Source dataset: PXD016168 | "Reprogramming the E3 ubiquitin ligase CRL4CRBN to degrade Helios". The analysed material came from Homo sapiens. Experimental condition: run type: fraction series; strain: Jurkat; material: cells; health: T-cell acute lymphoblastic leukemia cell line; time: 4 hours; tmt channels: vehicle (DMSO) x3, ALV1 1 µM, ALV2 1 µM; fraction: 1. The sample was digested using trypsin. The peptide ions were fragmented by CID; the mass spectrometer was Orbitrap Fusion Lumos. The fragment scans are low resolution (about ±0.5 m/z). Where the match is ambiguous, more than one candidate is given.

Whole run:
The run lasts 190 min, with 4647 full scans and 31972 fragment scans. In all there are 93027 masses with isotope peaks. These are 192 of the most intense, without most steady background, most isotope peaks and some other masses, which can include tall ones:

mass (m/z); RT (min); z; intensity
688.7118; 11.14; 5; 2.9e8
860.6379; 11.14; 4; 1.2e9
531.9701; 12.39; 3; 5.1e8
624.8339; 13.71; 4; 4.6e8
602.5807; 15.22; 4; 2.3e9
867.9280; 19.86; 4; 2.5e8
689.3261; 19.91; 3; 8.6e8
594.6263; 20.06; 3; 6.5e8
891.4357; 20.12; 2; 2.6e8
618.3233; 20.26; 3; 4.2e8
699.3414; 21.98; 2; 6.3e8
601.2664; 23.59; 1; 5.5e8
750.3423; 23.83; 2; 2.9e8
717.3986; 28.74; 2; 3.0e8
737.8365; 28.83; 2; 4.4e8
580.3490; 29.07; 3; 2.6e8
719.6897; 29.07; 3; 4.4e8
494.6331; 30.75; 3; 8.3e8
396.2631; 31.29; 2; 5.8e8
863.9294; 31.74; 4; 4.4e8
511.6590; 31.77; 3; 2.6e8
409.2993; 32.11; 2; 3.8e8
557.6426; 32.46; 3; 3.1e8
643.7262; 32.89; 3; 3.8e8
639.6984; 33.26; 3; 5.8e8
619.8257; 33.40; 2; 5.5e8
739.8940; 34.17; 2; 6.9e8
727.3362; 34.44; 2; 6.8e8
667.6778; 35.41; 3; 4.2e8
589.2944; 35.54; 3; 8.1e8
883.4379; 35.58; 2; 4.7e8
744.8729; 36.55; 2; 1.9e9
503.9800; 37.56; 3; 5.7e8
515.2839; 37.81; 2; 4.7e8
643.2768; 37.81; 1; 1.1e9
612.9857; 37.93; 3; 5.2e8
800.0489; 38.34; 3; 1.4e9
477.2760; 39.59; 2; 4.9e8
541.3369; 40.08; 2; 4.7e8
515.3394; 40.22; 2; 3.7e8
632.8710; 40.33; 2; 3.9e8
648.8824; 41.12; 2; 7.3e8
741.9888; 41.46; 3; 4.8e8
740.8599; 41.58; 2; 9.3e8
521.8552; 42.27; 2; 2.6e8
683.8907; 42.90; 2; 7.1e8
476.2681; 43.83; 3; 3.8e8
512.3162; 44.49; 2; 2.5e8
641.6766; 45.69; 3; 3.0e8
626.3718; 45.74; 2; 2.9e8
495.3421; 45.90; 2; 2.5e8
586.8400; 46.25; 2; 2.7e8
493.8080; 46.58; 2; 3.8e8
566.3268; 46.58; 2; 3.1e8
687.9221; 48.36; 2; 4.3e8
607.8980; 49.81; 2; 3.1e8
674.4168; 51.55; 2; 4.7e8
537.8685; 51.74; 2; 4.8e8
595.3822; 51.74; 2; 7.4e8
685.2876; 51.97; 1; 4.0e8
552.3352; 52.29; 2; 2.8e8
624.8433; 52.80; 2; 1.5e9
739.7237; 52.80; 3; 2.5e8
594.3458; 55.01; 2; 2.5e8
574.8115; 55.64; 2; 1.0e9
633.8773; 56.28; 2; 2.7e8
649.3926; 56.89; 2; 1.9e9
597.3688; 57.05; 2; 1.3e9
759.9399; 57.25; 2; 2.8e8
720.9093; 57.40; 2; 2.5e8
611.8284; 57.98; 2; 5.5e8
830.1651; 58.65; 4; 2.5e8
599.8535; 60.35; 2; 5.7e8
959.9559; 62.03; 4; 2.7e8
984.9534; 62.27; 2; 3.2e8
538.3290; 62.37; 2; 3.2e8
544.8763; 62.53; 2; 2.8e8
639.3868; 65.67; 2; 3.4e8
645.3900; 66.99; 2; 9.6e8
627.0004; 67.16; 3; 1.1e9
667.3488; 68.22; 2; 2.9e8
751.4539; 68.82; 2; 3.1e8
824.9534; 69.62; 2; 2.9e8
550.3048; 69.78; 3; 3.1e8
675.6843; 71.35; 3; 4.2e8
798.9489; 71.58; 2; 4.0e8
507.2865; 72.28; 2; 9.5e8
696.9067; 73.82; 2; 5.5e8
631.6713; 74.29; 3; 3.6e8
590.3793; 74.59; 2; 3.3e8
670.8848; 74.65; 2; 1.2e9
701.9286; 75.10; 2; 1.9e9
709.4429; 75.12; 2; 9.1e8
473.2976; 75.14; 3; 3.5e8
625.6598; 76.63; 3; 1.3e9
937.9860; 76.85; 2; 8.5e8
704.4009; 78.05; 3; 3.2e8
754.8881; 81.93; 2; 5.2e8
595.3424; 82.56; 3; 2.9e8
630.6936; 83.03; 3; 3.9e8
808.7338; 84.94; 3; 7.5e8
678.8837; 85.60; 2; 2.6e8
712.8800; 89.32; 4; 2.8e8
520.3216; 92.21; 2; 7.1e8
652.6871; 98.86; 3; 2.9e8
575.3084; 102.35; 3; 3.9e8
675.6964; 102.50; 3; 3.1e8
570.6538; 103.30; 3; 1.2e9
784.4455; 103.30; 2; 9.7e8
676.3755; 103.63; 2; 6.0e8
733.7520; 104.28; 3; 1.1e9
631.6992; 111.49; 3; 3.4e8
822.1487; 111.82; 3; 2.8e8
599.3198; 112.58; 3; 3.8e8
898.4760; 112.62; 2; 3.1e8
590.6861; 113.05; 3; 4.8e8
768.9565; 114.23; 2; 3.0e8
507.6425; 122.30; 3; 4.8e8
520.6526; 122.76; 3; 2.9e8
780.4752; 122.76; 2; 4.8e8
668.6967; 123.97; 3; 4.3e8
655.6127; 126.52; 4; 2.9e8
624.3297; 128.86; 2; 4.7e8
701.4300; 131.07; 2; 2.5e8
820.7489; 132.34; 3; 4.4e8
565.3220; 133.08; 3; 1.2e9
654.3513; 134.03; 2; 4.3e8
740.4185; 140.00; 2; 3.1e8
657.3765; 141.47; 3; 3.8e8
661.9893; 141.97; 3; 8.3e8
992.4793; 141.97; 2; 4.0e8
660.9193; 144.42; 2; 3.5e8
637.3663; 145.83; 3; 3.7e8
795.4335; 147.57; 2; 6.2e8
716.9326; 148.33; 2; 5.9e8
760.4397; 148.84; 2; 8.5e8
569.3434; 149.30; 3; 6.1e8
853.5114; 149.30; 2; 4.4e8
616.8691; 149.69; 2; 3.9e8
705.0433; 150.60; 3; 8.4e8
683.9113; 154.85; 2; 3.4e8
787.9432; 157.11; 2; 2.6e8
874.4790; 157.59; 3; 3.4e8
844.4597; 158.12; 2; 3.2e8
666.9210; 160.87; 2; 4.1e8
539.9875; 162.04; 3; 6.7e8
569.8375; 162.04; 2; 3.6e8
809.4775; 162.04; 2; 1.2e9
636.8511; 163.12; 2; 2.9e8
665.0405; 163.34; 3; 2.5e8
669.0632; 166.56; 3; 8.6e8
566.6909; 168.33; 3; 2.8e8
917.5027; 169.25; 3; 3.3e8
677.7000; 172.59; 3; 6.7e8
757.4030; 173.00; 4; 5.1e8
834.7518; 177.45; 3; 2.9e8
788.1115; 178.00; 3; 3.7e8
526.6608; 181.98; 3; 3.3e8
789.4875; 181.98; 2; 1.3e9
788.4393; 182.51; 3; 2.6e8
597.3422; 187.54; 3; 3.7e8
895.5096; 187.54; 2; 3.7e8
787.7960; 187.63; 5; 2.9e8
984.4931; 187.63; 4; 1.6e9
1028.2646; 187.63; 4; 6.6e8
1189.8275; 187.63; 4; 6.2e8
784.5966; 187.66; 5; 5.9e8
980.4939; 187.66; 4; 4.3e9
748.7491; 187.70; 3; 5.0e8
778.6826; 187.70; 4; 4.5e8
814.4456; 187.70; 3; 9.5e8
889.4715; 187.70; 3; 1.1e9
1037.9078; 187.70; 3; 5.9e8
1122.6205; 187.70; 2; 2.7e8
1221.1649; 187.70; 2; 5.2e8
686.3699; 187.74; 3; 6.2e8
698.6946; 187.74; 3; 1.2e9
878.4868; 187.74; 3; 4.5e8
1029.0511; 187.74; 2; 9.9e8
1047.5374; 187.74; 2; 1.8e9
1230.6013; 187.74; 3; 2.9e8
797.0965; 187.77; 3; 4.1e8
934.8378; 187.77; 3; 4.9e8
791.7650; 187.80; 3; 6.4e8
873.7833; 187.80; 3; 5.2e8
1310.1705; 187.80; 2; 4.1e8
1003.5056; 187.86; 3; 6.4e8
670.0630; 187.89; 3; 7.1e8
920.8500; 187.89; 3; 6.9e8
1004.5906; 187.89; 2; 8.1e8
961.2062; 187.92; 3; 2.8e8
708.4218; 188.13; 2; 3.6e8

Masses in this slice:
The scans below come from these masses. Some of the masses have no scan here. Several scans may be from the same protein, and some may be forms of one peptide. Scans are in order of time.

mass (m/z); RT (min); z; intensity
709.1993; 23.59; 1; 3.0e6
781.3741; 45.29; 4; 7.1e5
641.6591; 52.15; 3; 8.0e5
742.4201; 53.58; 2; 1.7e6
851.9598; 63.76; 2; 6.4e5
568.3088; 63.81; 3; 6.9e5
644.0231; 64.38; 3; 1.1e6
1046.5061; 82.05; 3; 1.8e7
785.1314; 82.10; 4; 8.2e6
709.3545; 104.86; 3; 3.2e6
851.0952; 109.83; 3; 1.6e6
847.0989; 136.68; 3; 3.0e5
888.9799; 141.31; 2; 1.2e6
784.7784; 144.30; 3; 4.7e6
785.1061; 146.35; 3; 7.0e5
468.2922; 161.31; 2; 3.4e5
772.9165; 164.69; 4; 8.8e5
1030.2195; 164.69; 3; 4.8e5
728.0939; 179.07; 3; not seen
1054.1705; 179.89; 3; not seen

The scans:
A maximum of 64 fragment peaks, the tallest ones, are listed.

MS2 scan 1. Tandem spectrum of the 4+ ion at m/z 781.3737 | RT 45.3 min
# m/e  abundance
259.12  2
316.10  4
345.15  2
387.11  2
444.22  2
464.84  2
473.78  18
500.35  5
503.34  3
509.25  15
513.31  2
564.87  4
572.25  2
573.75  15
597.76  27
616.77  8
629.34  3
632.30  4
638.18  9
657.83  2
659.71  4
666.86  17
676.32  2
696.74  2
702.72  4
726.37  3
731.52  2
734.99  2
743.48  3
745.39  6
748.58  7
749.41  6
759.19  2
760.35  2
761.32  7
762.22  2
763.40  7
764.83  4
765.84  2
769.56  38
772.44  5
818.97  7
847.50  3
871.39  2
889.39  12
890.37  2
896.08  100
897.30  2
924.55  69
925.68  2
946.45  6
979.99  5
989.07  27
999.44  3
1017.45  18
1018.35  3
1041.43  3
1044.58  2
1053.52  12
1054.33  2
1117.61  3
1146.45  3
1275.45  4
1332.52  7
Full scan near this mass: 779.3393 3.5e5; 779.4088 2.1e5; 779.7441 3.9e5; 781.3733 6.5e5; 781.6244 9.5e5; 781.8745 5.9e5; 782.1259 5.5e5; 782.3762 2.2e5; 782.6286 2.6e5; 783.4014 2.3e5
Candidates, best first: {"[+229.1629]-SGEEEQGAEEGPGVPAATTEDHIQVEAR": 0.90}
From: Piezo-type mechanosensitive ion channel component 1 (PIEZO1, Q92508)
Assigned peaks:
mz,ion
473.78,b7++
503.34,b3
509.25,b8++
573.75,b9++
597.76,y17+++
616.77,y18+++
632.30,b4
638.18,b10++
666.86,b11++
760.35,y14-H2O++
761.32,b5
762.22,b5 isotope
769.56,y14++
818.97,y15++
847.50,y16++
889.39,b6
890.37,b6 isotope
896.08,y17++
924.55,y18++
946.45,b7
979.99,y19-H2O++
989.07,y19++
999.44,b8-H2O
1017.45,b8
1018.35,b8 isotope
1053.52,y20++
1117.61,y22++
1146.45,b9
1275.45,b10
1332.52,b11

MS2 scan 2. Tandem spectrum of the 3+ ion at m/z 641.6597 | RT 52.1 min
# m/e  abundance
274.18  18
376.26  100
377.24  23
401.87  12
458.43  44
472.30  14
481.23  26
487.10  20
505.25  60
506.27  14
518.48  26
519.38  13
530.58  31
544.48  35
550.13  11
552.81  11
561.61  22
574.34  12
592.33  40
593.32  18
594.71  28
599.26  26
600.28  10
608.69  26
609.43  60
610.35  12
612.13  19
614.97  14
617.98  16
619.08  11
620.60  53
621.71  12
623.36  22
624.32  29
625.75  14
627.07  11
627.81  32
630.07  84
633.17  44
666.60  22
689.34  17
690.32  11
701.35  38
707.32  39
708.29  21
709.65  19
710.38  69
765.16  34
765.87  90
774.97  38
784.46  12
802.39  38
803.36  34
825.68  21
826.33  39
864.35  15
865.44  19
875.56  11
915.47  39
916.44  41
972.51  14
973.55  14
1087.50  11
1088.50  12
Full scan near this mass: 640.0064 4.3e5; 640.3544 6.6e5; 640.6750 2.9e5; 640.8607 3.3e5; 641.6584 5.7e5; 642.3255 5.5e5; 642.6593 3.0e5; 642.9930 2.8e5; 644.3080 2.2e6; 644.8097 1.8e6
Candidates, best first: {"[+229.1629]-SLNEELGDEDSEK[+229.1629]": 0.99}
From: Regulator of G-protein signaling 12 (RGS12, O14924)
Assigned peaks:
mz,ion
376.26,y1
377.24,y1 isotope
458.43,b6++
505.25,y2
506.27,y2 isotope
544.48,b8++
561.61,y8++
574.34,y3-H2O
592.33,y3
593.32,y3 isotope
608.69,b9++
625.75,y9++
666.60,b10++
689.34,y4-H2O
707.32,y4
708.29,y4 isotope
784.46,b5-H2O
802.39,b5
915.47,b6
972.51,b7
1087.50,b8

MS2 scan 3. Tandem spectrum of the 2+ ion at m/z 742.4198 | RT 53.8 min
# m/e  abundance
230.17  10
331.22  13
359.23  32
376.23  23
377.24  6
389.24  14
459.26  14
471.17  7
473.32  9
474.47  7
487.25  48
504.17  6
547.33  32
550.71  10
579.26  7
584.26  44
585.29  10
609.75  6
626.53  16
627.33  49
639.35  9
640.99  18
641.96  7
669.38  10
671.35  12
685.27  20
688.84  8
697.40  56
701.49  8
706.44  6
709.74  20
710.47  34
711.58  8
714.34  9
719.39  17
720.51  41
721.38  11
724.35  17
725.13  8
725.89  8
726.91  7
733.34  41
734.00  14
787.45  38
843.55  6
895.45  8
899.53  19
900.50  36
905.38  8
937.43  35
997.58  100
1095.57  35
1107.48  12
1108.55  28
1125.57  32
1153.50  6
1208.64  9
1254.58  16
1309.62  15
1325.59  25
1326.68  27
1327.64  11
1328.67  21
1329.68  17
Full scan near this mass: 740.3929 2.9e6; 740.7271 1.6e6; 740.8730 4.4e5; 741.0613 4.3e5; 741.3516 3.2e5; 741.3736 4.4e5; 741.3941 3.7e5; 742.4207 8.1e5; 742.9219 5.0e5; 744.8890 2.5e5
Candidates, best first: {"[+229.1629]-EQPLPTAEITR": 0.99}
From: Zinc finger protein 777 (ZNF777, Q9ULD5)
Assigned peaks:
mz,ion
331.22,a1
359.23,b1
389.24,y3
459.26,a2
487.25,b2
584.26,b3
585.29,b3 isotope
669.38,a4
697.40,b4
733.34,prec-H2O++
787.45,y7
895.45,b6
900.50,y8
997.58,y9
1095.57,b8
1108.55,y10-NH3
1125.57,y10
1208.64,b9
1309.62,b10

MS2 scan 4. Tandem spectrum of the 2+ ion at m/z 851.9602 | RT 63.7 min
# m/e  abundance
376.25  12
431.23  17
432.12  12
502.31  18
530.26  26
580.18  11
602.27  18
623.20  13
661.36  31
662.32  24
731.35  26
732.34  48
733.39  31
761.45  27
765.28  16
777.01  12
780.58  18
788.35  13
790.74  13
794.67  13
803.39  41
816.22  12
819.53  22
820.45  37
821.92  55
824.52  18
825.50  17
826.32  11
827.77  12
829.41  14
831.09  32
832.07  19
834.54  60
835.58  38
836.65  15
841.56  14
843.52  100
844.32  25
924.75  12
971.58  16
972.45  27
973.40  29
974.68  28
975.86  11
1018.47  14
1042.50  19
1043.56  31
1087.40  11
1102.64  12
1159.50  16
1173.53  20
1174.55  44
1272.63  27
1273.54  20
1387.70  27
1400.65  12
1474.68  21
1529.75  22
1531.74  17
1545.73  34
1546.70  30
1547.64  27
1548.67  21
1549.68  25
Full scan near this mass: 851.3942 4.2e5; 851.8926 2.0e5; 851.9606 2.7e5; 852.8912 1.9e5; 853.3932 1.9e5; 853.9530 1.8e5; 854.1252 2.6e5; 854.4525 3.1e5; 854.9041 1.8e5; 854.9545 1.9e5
Candidates, best first: {"[+229.1629]-SNVMALQQGIQER": 0.99}
From: Centrosomal protein of 290 kDa (CEP290, O15078)
Assigned peaks:
mz,ion
431.23,b2
502.31,a3
530.26,b3
602.27,y5
661.36,b4
732.34,b5
971.58,y8
973.40,b7
1042.50,y9
1173.53,y10
1272.63,y11
1273.54,y11 isotope

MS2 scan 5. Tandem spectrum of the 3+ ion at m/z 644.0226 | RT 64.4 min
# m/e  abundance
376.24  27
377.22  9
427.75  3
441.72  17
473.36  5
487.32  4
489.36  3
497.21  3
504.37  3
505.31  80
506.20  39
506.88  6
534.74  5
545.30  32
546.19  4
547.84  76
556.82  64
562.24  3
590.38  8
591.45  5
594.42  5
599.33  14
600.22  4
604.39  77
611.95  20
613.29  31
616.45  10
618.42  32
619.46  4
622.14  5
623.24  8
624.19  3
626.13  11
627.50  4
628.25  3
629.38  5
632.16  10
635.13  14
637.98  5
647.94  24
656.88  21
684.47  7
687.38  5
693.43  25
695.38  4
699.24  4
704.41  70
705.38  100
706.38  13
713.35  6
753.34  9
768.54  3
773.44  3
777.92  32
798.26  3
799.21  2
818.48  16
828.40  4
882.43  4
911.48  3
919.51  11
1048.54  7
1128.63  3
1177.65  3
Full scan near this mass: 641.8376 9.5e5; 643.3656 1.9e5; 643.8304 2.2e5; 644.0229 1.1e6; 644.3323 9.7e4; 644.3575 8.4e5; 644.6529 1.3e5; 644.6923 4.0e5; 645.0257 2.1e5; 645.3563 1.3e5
Candidates, best first: {"[+229.1629]-SLDAHEETISIEK[+229.1629]": 0.99}
From: Serine/threonine-protein phosphatase 4 regulatory subunit 1 (PPP4R1, Q8TF05)
Assigned peaks:
mz,ion
376.24,y1
441.72,b6++
487.32,y2-H2O
505.31,y2
545.30,b3
546.19,b3 isotope
547.84,b8-H2O++
556.82,b8++
599.33,b4-NH3
600.22,b4-NH3 isotope
604.39,b9-H2O++
613.29,b9++
616.45,b4
618.42,y3
619.46,y3 isotope
647.94,b10-H2O++
656.88,b10++
687.38,y4-H2O
693.43,y10++
704.41,b11-H2O++
705.38,y4
706.38,y4 isotope
713.35,b11++
753.34,b5
777.92,b12++
818.48,y5
882.43,b6
919.51,y6
1048.54,y7
1177.65,y8

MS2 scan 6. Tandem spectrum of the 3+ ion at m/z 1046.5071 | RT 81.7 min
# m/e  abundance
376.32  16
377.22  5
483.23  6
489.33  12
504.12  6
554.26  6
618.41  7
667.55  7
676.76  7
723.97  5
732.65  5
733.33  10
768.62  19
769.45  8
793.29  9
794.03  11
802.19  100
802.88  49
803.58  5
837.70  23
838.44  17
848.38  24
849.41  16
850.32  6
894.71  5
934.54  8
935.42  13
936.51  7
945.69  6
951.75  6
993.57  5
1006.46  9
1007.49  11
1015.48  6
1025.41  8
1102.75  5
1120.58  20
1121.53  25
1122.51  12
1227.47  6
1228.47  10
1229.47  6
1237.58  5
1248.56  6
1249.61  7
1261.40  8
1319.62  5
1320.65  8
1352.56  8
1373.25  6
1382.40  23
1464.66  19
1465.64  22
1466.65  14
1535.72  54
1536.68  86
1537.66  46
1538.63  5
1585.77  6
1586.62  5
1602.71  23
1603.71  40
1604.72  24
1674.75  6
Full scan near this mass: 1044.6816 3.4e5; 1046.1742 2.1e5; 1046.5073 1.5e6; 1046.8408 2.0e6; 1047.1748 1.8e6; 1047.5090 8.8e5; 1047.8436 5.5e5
Candidates, best first: {"[+229.1629]-SESESVSATEDLAPDAAQGEDNSEIK[+229.1629]": 0.99}
From: Bridging integrator 2 (BIN2, Q9UBW5)
Assigned peaks:
mz,ion
376.32,y1
377.22,y1 isotope
489.33,y2
554.26,b9++
618.41,y3
768.62,b13++
802.19,y13++
837.70,y14++
848.38,b6
849.41,b6 isotope
934.54,y6
935.42,b7
945.69,b17++
1006.46,b8
1120.58,y8
1248.56,y9
1319.62,y10
1464.66,b12
1465.64,b12 isotope
1535.72,b13
1585.77,y13-NH3
1586.62,y13-NH3 isotope
1602.71,y13

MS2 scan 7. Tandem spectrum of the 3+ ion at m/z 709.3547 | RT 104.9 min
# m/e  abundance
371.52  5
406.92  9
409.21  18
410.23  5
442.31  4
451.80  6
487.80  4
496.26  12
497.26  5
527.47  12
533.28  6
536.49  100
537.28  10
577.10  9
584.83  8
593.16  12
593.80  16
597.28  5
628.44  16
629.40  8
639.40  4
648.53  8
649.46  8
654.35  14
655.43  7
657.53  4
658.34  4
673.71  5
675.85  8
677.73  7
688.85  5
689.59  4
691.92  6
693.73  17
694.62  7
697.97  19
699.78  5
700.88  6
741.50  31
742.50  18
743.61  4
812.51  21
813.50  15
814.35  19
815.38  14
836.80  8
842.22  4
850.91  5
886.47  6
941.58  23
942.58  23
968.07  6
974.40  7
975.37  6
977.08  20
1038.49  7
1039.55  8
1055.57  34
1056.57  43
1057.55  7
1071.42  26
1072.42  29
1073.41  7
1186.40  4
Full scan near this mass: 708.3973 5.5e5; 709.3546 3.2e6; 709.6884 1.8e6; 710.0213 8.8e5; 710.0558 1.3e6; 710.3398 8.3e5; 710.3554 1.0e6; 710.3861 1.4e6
Candidates, best first: {"[+229.1629]-VLWLAENPC[+57.0215]C[+57.0215]GTSPHR": 0.99}
From: Cilia- and flagella-associated protein 410 (CFAP410, O43822)
Assigned peaks:
mz,ion
406.92,b5++
409.21,y3
410.23,y3 isotope
442.31,b2
487.80,y8++
496.26,y4
497.26,y4 isotope
536.49,y9++
577.10,b8++
593.16,y10++
597.28,y5
628.44,b3
629.40,b3 isotope
654.35,y6
655.43,y6 isotope
693.73,y12++
741.50,b4
742.50,b4 isotope
812.51,b5
814.35,y7
941.58,b6
974.40,y8
1055.57,b7
1071.42,y9

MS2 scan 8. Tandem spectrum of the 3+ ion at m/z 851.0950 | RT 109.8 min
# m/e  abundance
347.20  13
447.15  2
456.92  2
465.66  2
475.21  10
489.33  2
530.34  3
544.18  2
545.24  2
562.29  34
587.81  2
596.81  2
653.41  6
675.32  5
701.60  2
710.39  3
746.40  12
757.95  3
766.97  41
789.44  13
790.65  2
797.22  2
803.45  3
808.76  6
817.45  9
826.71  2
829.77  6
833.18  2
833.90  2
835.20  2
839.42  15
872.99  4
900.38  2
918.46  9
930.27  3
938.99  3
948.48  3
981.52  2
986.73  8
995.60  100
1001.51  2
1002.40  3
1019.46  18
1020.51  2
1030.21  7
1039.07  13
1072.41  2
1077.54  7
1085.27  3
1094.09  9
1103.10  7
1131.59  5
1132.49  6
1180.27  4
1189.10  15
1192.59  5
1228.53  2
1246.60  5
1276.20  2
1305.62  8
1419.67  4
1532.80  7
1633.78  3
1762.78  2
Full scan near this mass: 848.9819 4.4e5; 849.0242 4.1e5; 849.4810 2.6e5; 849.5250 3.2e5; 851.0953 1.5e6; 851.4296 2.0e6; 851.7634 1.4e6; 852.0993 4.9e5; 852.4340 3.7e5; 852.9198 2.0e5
Candidates, best first: {"[+229.1629]-SATSGLTTEDLNLTENISQGDR": 0.99}
From: Centrosomal protein of 290 kDa (CEP290, O15078)
Assigned peaks:
mz,ion
347.20,y3
475.21,y4
489.33,b3
544.18,y5-H2O
562.29,y5
653.41,b11++
675.32,y6
710.39,b12++
746.40,b6
757.95,b13-H2O++
766.97,b13++
789.44,y7
817.45,b14++
872.99,b15-H2O++
900.38,y8-H2O
918.46,y8
938.99,b16++
948.48,b8
986.73,b17-H2O++
995.60,b17++
1001.51,y9-H2O
1002.40,y9-NH3
1019.46,y9
1020.51,y9 isotope
1030.21,b18-H2O++
1039.07,b18++
1077.54,b9
1094.09,b19-H2O++
1103.10,b19++
1131.59,b20++
1132.49,y10
1180.27,b21-H2O++
1189.10,b21++
1192.59,b10
1246.60,y11
1305.62,b11
1419.67,b12
1532.80,b13
1633.78,b14
1762.78,b15

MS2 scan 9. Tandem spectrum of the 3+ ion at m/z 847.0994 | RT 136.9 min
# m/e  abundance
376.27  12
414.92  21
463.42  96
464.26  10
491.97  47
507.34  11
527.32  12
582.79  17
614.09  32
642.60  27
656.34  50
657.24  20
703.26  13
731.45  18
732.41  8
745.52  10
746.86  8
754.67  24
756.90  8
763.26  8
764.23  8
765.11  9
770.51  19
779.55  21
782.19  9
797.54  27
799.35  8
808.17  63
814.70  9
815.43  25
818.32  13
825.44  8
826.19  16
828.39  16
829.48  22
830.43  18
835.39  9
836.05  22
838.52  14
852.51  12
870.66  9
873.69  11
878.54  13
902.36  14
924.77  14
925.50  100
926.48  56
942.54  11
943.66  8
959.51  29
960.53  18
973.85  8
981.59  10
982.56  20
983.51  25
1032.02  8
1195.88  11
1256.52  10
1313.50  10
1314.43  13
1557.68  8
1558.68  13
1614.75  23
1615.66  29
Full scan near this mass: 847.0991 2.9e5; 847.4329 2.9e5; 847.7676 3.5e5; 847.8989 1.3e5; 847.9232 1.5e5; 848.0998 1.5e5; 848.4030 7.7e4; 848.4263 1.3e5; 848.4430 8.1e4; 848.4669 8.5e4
Candidates, best first: {"[+229.1629]-SPLEPVC[+57.0215]EDGPFGPPPEEK[+229.1629]": 0.99}
From: TBC1 domain family member 1 (TBC1D1, Q86TI0)
Assigned peaks:
mz,ion
376.27,y1
414.92,y5++
463.42,y6++
491.97,y7++
527.32,b3
614.09,y9++
642.60,y10++
656.34,b4
657.24,b4 isotope
731.45,y4
732.41,y4 isotope
764.23,y12++
770.51,b12-H2O++
779.55,b12++
808.17,b13++
828.39,y5
852.51,b6
925.50,y6
926.48,y6 isotope
942.54,y15++
982.56,y7
1256.52,b9
1313.50,b10
1557.68,b12
1614.75,b13
1615.66,b13 isotope

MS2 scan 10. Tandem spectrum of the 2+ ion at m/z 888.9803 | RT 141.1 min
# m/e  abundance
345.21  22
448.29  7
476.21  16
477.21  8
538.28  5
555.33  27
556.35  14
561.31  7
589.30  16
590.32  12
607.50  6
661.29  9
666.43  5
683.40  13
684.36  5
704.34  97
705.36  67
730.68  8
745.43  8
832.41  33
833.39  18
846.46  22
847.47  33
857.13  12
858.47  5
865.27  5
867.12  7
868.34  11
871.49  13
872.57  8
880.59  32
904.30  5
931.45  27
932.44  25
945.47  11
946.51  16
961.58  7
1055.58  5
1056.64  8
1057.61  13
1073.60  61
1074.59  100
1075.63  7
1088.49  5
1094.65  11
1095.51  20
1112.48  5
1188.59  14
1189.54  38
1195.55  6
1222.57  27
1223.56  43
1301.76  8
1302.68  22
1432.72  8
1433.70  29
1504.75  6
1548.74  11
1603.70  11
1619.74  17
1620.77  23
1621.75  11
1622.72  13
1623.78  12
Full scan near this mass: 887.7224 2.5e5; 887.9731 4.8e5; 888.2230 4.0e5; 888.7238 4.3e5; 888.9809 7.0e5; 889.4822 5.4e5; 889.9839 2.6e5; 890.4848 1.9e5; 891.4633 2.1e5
Candidates, best first: {"[+229.1629]-DMLDQVYQPLAVR": 0.99}
From: Transport and Golgi organization protein 6 homolog (TANGO6, Q9C0B7)
Assigned peaks:
mz,ion
345.21,y3 or b1
448.29,a2
476.21,b2
538.28,y5-NH3
555.33,y5
561.31,a3
589.30,b3
666.43,y6-NH3
683.40,y6
684.36,y6 isotope
704.34,b4
832.41,b5
833.39,b5 isotope
846.46,y7
931.45,b6
945.47,y8
1055.58,y9-H2O
1056.64,y9-NH3
1073.60,y9
1094.65,b7
1188.59,y10
1222.57,b8
1302.68,b9-NH3

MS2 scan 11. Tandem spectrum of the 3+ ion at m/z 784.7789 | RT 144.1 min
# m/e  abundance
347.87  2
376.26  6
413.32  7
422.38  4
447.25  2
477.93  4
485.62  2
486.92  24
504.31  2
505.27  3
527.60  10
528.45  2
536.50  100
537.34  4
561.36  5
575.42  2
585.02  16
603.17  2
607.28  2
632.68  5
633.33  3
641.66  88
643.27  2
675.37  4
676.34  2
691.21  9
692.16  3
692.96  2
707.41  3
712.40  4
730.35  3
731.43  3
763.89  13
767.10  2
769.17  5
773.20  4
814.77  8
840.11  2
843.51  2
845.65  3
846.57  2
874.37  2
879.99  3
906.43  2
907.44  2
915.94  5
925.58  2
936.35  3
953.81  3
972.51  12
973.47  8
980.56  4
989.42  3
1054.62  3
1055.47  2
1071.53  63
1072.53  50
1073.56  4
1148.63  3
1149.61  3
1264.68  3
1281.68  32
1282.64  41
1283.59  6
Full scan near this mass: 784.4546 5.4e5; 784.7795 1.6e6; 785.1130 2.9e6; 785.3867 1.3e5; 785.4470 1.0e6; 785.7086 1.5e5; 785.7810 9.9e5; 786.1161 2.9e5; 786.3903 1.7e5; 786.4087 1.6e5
Candidates, best first: {"[+229.1629]-APSGTSLEVPIPEGLNGQK[+229.1629]": 0.99}
From: Transcription factor E2F4 (E2F4, Q16254)
Assigned peaks:
mz,ion
376.26,y1
486.92,b8++
504.31,y2
536.50,b9++
561.36,y3
585.02,b10++
641.66,y10++ or b11++
643.27,b5
675.37,y4
676.34,y4 isotope
691.21,y11++
712.40,b6-H2O
730.35,b6
843.51,b7
915.94,b17-H2O++
972.51,b8
973.47,b8 isotope
1071.53,y8 or b9
1281.68,y10 or b11

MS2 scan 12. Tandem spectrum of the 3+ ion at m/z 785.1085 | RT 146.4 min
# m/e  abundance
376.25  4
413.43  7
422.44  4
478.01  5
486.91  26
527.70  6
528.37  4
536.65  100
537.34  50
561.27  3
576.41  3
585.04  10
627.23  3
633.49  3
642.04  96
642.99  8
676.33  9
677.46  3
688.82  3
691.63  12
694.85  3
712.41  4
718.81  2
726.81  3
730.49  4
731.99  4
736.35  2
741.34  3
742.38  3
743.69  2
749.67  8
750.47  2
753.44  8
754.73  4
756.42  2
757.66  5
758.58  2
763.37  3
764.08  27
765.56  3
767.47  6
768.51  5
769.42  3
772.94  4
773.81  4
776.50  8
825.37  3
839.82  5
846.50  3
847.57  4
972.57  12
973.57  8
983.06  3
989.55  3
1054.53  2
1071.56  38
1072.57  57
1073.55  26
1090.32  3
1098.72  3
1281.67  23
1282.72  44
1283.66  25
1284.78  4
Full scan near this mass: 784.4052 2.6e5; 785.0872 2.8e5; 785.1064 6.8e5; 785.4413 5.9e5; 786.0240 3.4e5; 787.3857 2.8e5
Compared with scan 11, this peptide measures about 0.99 Da heavier. The peaks in common include that scan's b6, b8, b8++, b10++, y1, y3 and y11++.
Candidates, best first: {"[+229.1629]-APSGTSLEVPIPEGLN[+0.9840]GQK[+229.1629]": 0.98}
From: Transcription factor E2F4 (E2F4, Q16254)
Assigned peaks:
mz,ion
376.25,y1
486.91,b8++
536.65,b9++ or y8++
561.27,y3
585.04,b10++
642.04,y10++
676.33,y4
677.46,y4 isotope
691.63,y11++
712.41,b6-H2O
730.49,b6
846.50,y6
972.57,b8
973.57,b8 isotope
989.55,b18++
1054.53,y8-H2O
1071.56,b9
1072.57,y8
1073.55,y8 isotope
1281.67,b11
1282.72,y10
1283.66,y10 isotope

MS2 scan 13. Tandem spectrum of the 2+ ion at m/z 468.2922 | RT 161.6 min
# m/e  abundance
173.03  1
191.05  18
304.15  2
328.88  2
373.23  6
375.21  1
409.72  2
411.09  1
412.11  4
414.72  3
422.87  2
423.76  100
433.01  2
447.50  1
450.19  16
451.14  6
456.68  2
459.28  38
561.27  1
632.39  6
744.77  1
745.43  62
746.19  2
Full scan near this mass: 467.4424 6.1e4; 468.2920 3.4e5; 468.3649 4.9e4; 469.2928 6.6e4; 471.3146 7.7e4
Candidates, best first: {"[+229.1629]-IAFAITA": 0.98}
From: Small ribosomal subunit protein uS13 (RPS18, P62269)
Assigned peaks:
mz,ion
191.05,y2
304.15,y3
459.28,prec-H2O++
632.39,b4
745.43,b5

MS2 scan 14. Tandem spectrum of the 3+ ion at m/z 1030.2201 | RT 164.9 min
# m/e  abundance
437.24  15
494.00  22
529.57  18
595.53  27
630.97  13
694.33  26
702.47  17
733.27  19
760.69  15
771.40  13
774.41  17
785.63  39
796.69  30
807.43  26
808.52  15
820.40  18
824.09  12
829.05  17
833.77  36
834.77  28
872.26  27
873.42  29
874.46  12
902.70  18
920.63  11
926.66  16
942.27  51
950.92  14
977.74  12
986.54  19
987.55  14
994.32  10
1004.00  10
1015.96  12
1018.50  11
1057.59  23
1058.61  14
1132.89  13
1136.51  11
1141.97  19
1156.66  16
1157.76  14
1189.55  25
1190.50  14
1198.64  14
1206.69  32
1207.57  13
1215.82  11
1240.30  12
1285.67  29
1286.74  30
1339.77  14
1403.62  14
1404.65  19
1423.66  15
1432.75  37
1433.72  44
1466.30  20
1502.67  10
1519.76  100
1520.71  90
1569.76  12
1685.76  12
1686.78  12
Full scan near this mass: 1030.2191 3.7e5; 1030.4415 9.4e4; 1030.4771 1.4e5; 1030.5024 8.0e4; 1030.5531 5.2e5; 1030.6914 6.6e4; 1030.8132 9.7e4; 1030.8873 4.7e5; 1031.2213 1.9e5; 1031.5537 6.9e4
Candidates, best first: {"[+229.1629]-TTNEVVLAVEFHPTDANTIITC[+57.0215]GK[+229.1629]": 0.99}
From: Echinoderm microtubule-associated protein-like 4 (EML4, Q9HC35)
Assigned peaks:
mz,ion
694.33,y4
760.69,y12++
774.41,b5
785.63,b12++
807.43,y5
808.52,y5 isotope
829.05,y13++
833.77,b13++
873.42,b6
874.46,b6 isotope
902.70,y14++
920.63,y6
942.27,b15++
977.74,b16++
986.54,b7
987.55,b7 isotope
1057.59,b8
1058.61,b8 isotope
1156.66,b9
1157.76,b9 isotope
1206.69,y9
1285.67,b10
1404.65,y11-H2O
1432.75,b11
1519.76,y12
1520.71,y12 isotope
1569.76,b12

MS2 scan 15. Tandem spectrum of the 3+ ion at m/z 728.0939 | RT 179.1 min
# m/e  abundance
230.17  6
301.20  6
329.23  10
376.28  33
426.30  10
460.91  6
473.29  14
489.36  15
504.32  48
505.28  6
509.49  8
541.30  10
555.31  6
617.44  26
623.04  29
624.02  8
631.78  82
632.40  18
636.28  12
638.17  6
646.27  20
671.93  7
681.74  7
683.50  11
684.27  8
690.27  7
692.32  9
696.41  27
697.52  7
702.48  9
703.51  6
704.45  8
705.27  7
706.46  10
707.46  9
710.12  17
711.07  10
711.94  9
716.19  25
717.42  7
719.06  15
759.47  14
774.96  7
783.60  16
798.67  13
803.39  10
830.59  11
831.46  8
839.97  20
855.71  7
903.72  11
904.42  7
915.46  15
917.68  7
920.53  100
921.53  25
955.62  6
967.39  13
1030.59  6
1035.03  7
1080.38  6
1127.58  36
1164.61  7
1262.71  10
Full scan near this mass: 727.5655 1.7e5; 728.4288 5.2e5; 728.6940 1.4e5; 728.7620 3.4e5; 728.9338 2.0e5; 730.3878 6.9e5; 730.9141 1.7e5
Candidates, best first: {"[+229.1629]-LNGPLPVPFTNGEIQK[+229.1629]": 0.99}
From: Na(+)/H(+) exchange regulatory cofactor NHE-RF1 (NHERF1, O14745)
Assigned peaks:
mz,ion
376.28,y1
504.32,y2
505.28,y2 isotope
509.49,b8++
617.44,y3
623.04,y9-H2O++
631.78,y9++
690.27,b11++
696.41,a5
706.46,b5-H2O
710.12,b12-H2O++
719.06,b12++
783.60,b13++
803.39,y5
839.97,b14++
917.68,y6
920.53,b7 or y15++
1164.61,b9
1262.71,y9

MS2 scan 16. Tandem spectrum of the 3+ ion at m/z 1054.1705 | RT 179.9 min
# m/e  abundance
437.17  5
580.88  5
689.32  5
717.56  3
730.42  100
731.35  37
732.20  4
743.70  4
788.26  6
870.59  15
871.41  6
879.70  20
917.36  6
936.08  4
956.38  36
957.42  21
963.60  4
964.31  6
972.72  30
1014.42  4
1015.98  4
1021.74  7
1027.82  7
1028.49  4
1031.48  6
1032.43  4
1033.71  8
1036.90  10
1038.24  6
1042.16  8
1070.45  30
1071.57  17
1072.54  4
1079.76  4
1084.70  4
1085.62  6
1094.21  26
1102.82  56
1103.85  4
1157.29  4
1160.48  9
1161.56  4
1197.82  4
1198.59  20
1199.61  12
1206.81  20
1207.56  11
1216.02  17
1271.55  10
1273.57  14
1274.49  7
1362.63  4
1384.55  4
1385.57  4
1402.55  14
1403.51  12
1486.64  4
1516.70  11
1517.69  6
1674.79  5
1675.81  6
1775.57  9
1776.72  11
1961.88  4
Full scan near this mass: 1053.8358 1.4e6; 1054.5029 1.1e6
Candidates, best first: {"[+229.1629]-MLDQAENELENGTTWQNPEPPVDFR isolated at M+1": 0.65, "[+229.1629]-MLDQAENELENGTTWQN[+0.9840]PEPPVDFR": 0.20, "[+229.1629]-MLDQAENELEN[+0.9840]GTTWQNPEPPVDFR": 0.05}
From: U2 small nuclear ribonucleoprotein auxiliary factor 35 kDa subunit-related protein 2 (ZRSR2, Q15696)
Assigned peaks, taking the likeliest candidate:
mz,ion
437.17,y3
689.32,a4
730.42,y6
731.35,y6 isotope
788.26,b5
870.59,y15-H2O++
879.70,y15++ or b14-H2O++
917.36,b6
956.38,y8
957.42,y8 isotope
972.72,b15-H2O++
1014.42,b7-NH3
1031.48,b7
1032.43,b7 isotope
1036.90,b16-H2O++ or b16-NH3++
1070.45,y9
1071.57,y9 isotope
1102.82,b17++
1160.48,b8
1161.56,b8 isotope
1198.59,y10
1199.61,y10 isotope
1206.81,b19-H2O++
1216.02,b19++
1273.57,b9
1274.49,b9 isotope
1362.63,b22++
1385.57,b10-NH3
1402.55,b10
1403.51,b10 isotope
1516.70,b11
1517.69,b11 isotope
1674.79,b13
1961.88,b15

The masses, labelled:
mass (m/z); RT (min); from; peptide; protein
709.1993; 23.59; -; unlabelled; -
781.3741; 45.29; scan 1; [+229.1629]-SGEEEQGAEEGPGVPAATTEDHIQVEAR; PIEZO1
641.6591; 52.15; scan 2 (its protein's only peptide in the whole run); [+229.1629]-SLNEELGDEDSEK[+229.1629]; RGS12 (rests on one peptide)
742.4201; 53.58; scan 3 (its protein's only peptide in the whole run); [+229.1629]-EQPLPTAEITR; ZNF777 (rests on one peptide)
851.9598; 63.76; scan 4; [+229.1629]-SNVMALQQGIQER; CEP290
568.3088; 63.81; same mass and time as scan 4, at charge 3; [+229.1629]-SNVMALQQGIQER; CEP290
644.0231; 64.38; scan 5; [+229.1629]-SLDAHEETISIEK[+229.1629]; PPP4R1
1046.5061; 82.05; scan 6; [+229.1629]-SESESVSATEDLAPDAAQGEDNSEIK[+229.1629]; BIN2
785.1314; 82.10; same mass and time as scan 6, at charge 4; [+229.1629]-SESESVSATEDLAPDAAQGEDNSEIK[+229.1629]; BIN2
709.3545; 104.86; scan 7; [+229.1629]-VLWLAENPC[+57.0215]C[+57.0215]GTSPHR; CFAP410
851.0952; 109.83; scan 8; [+229.1629]-SATSGLTTEDLNLTENISQGDR; CEP290
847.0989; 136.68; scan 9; [+229.1629]-SPLEPVC[+57.0215]EDGPFGPPPEEK[+229.1629]; TBC1D1
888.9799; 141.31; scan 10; [+229.1629]-DMLDQVYQPLAVR; TANGO6
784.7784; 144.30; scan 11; [+229.1629]-APSGTSLEVPIPEGLNGQK[+229.1629]; E2F4
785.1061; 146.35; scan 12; [+229.1629]-APSGTSLEVPIPEGLN[+0.9840]GQK[+229.1629]; E2F4
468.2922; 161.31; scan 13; [+229.1629]-IAFAITA; RPS18
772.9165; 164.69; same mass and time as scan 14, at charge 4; [+229.1629]-TTNEVVLAVEFHPTDANTIITC[+57.0215]GK[+229.1629]; EML4
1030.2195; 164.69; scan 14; [+229.1629]-TTNEVVLAVEFHPTDANTIITC[+57.0215]GK[+229.1629]; EML4
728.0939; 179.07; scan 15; [+229.1629]-LNGPLPVPFTNGEIQK[+229.1629]; NHERF1
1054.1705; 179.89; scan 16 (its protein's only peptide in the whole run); [+229.1629]-MLDQAENELENGTTWQNPEPPVDFR isolated at M+1 (uncertain); ZRSR2 (rests on one peptide)

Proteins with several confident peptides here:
- Scans 4 and 8: 2 peptides of Centrosomal protein of 290 kDa (CEP290, O15078). These scans cover residues 348-360 and 567-588 of its 2479 residues.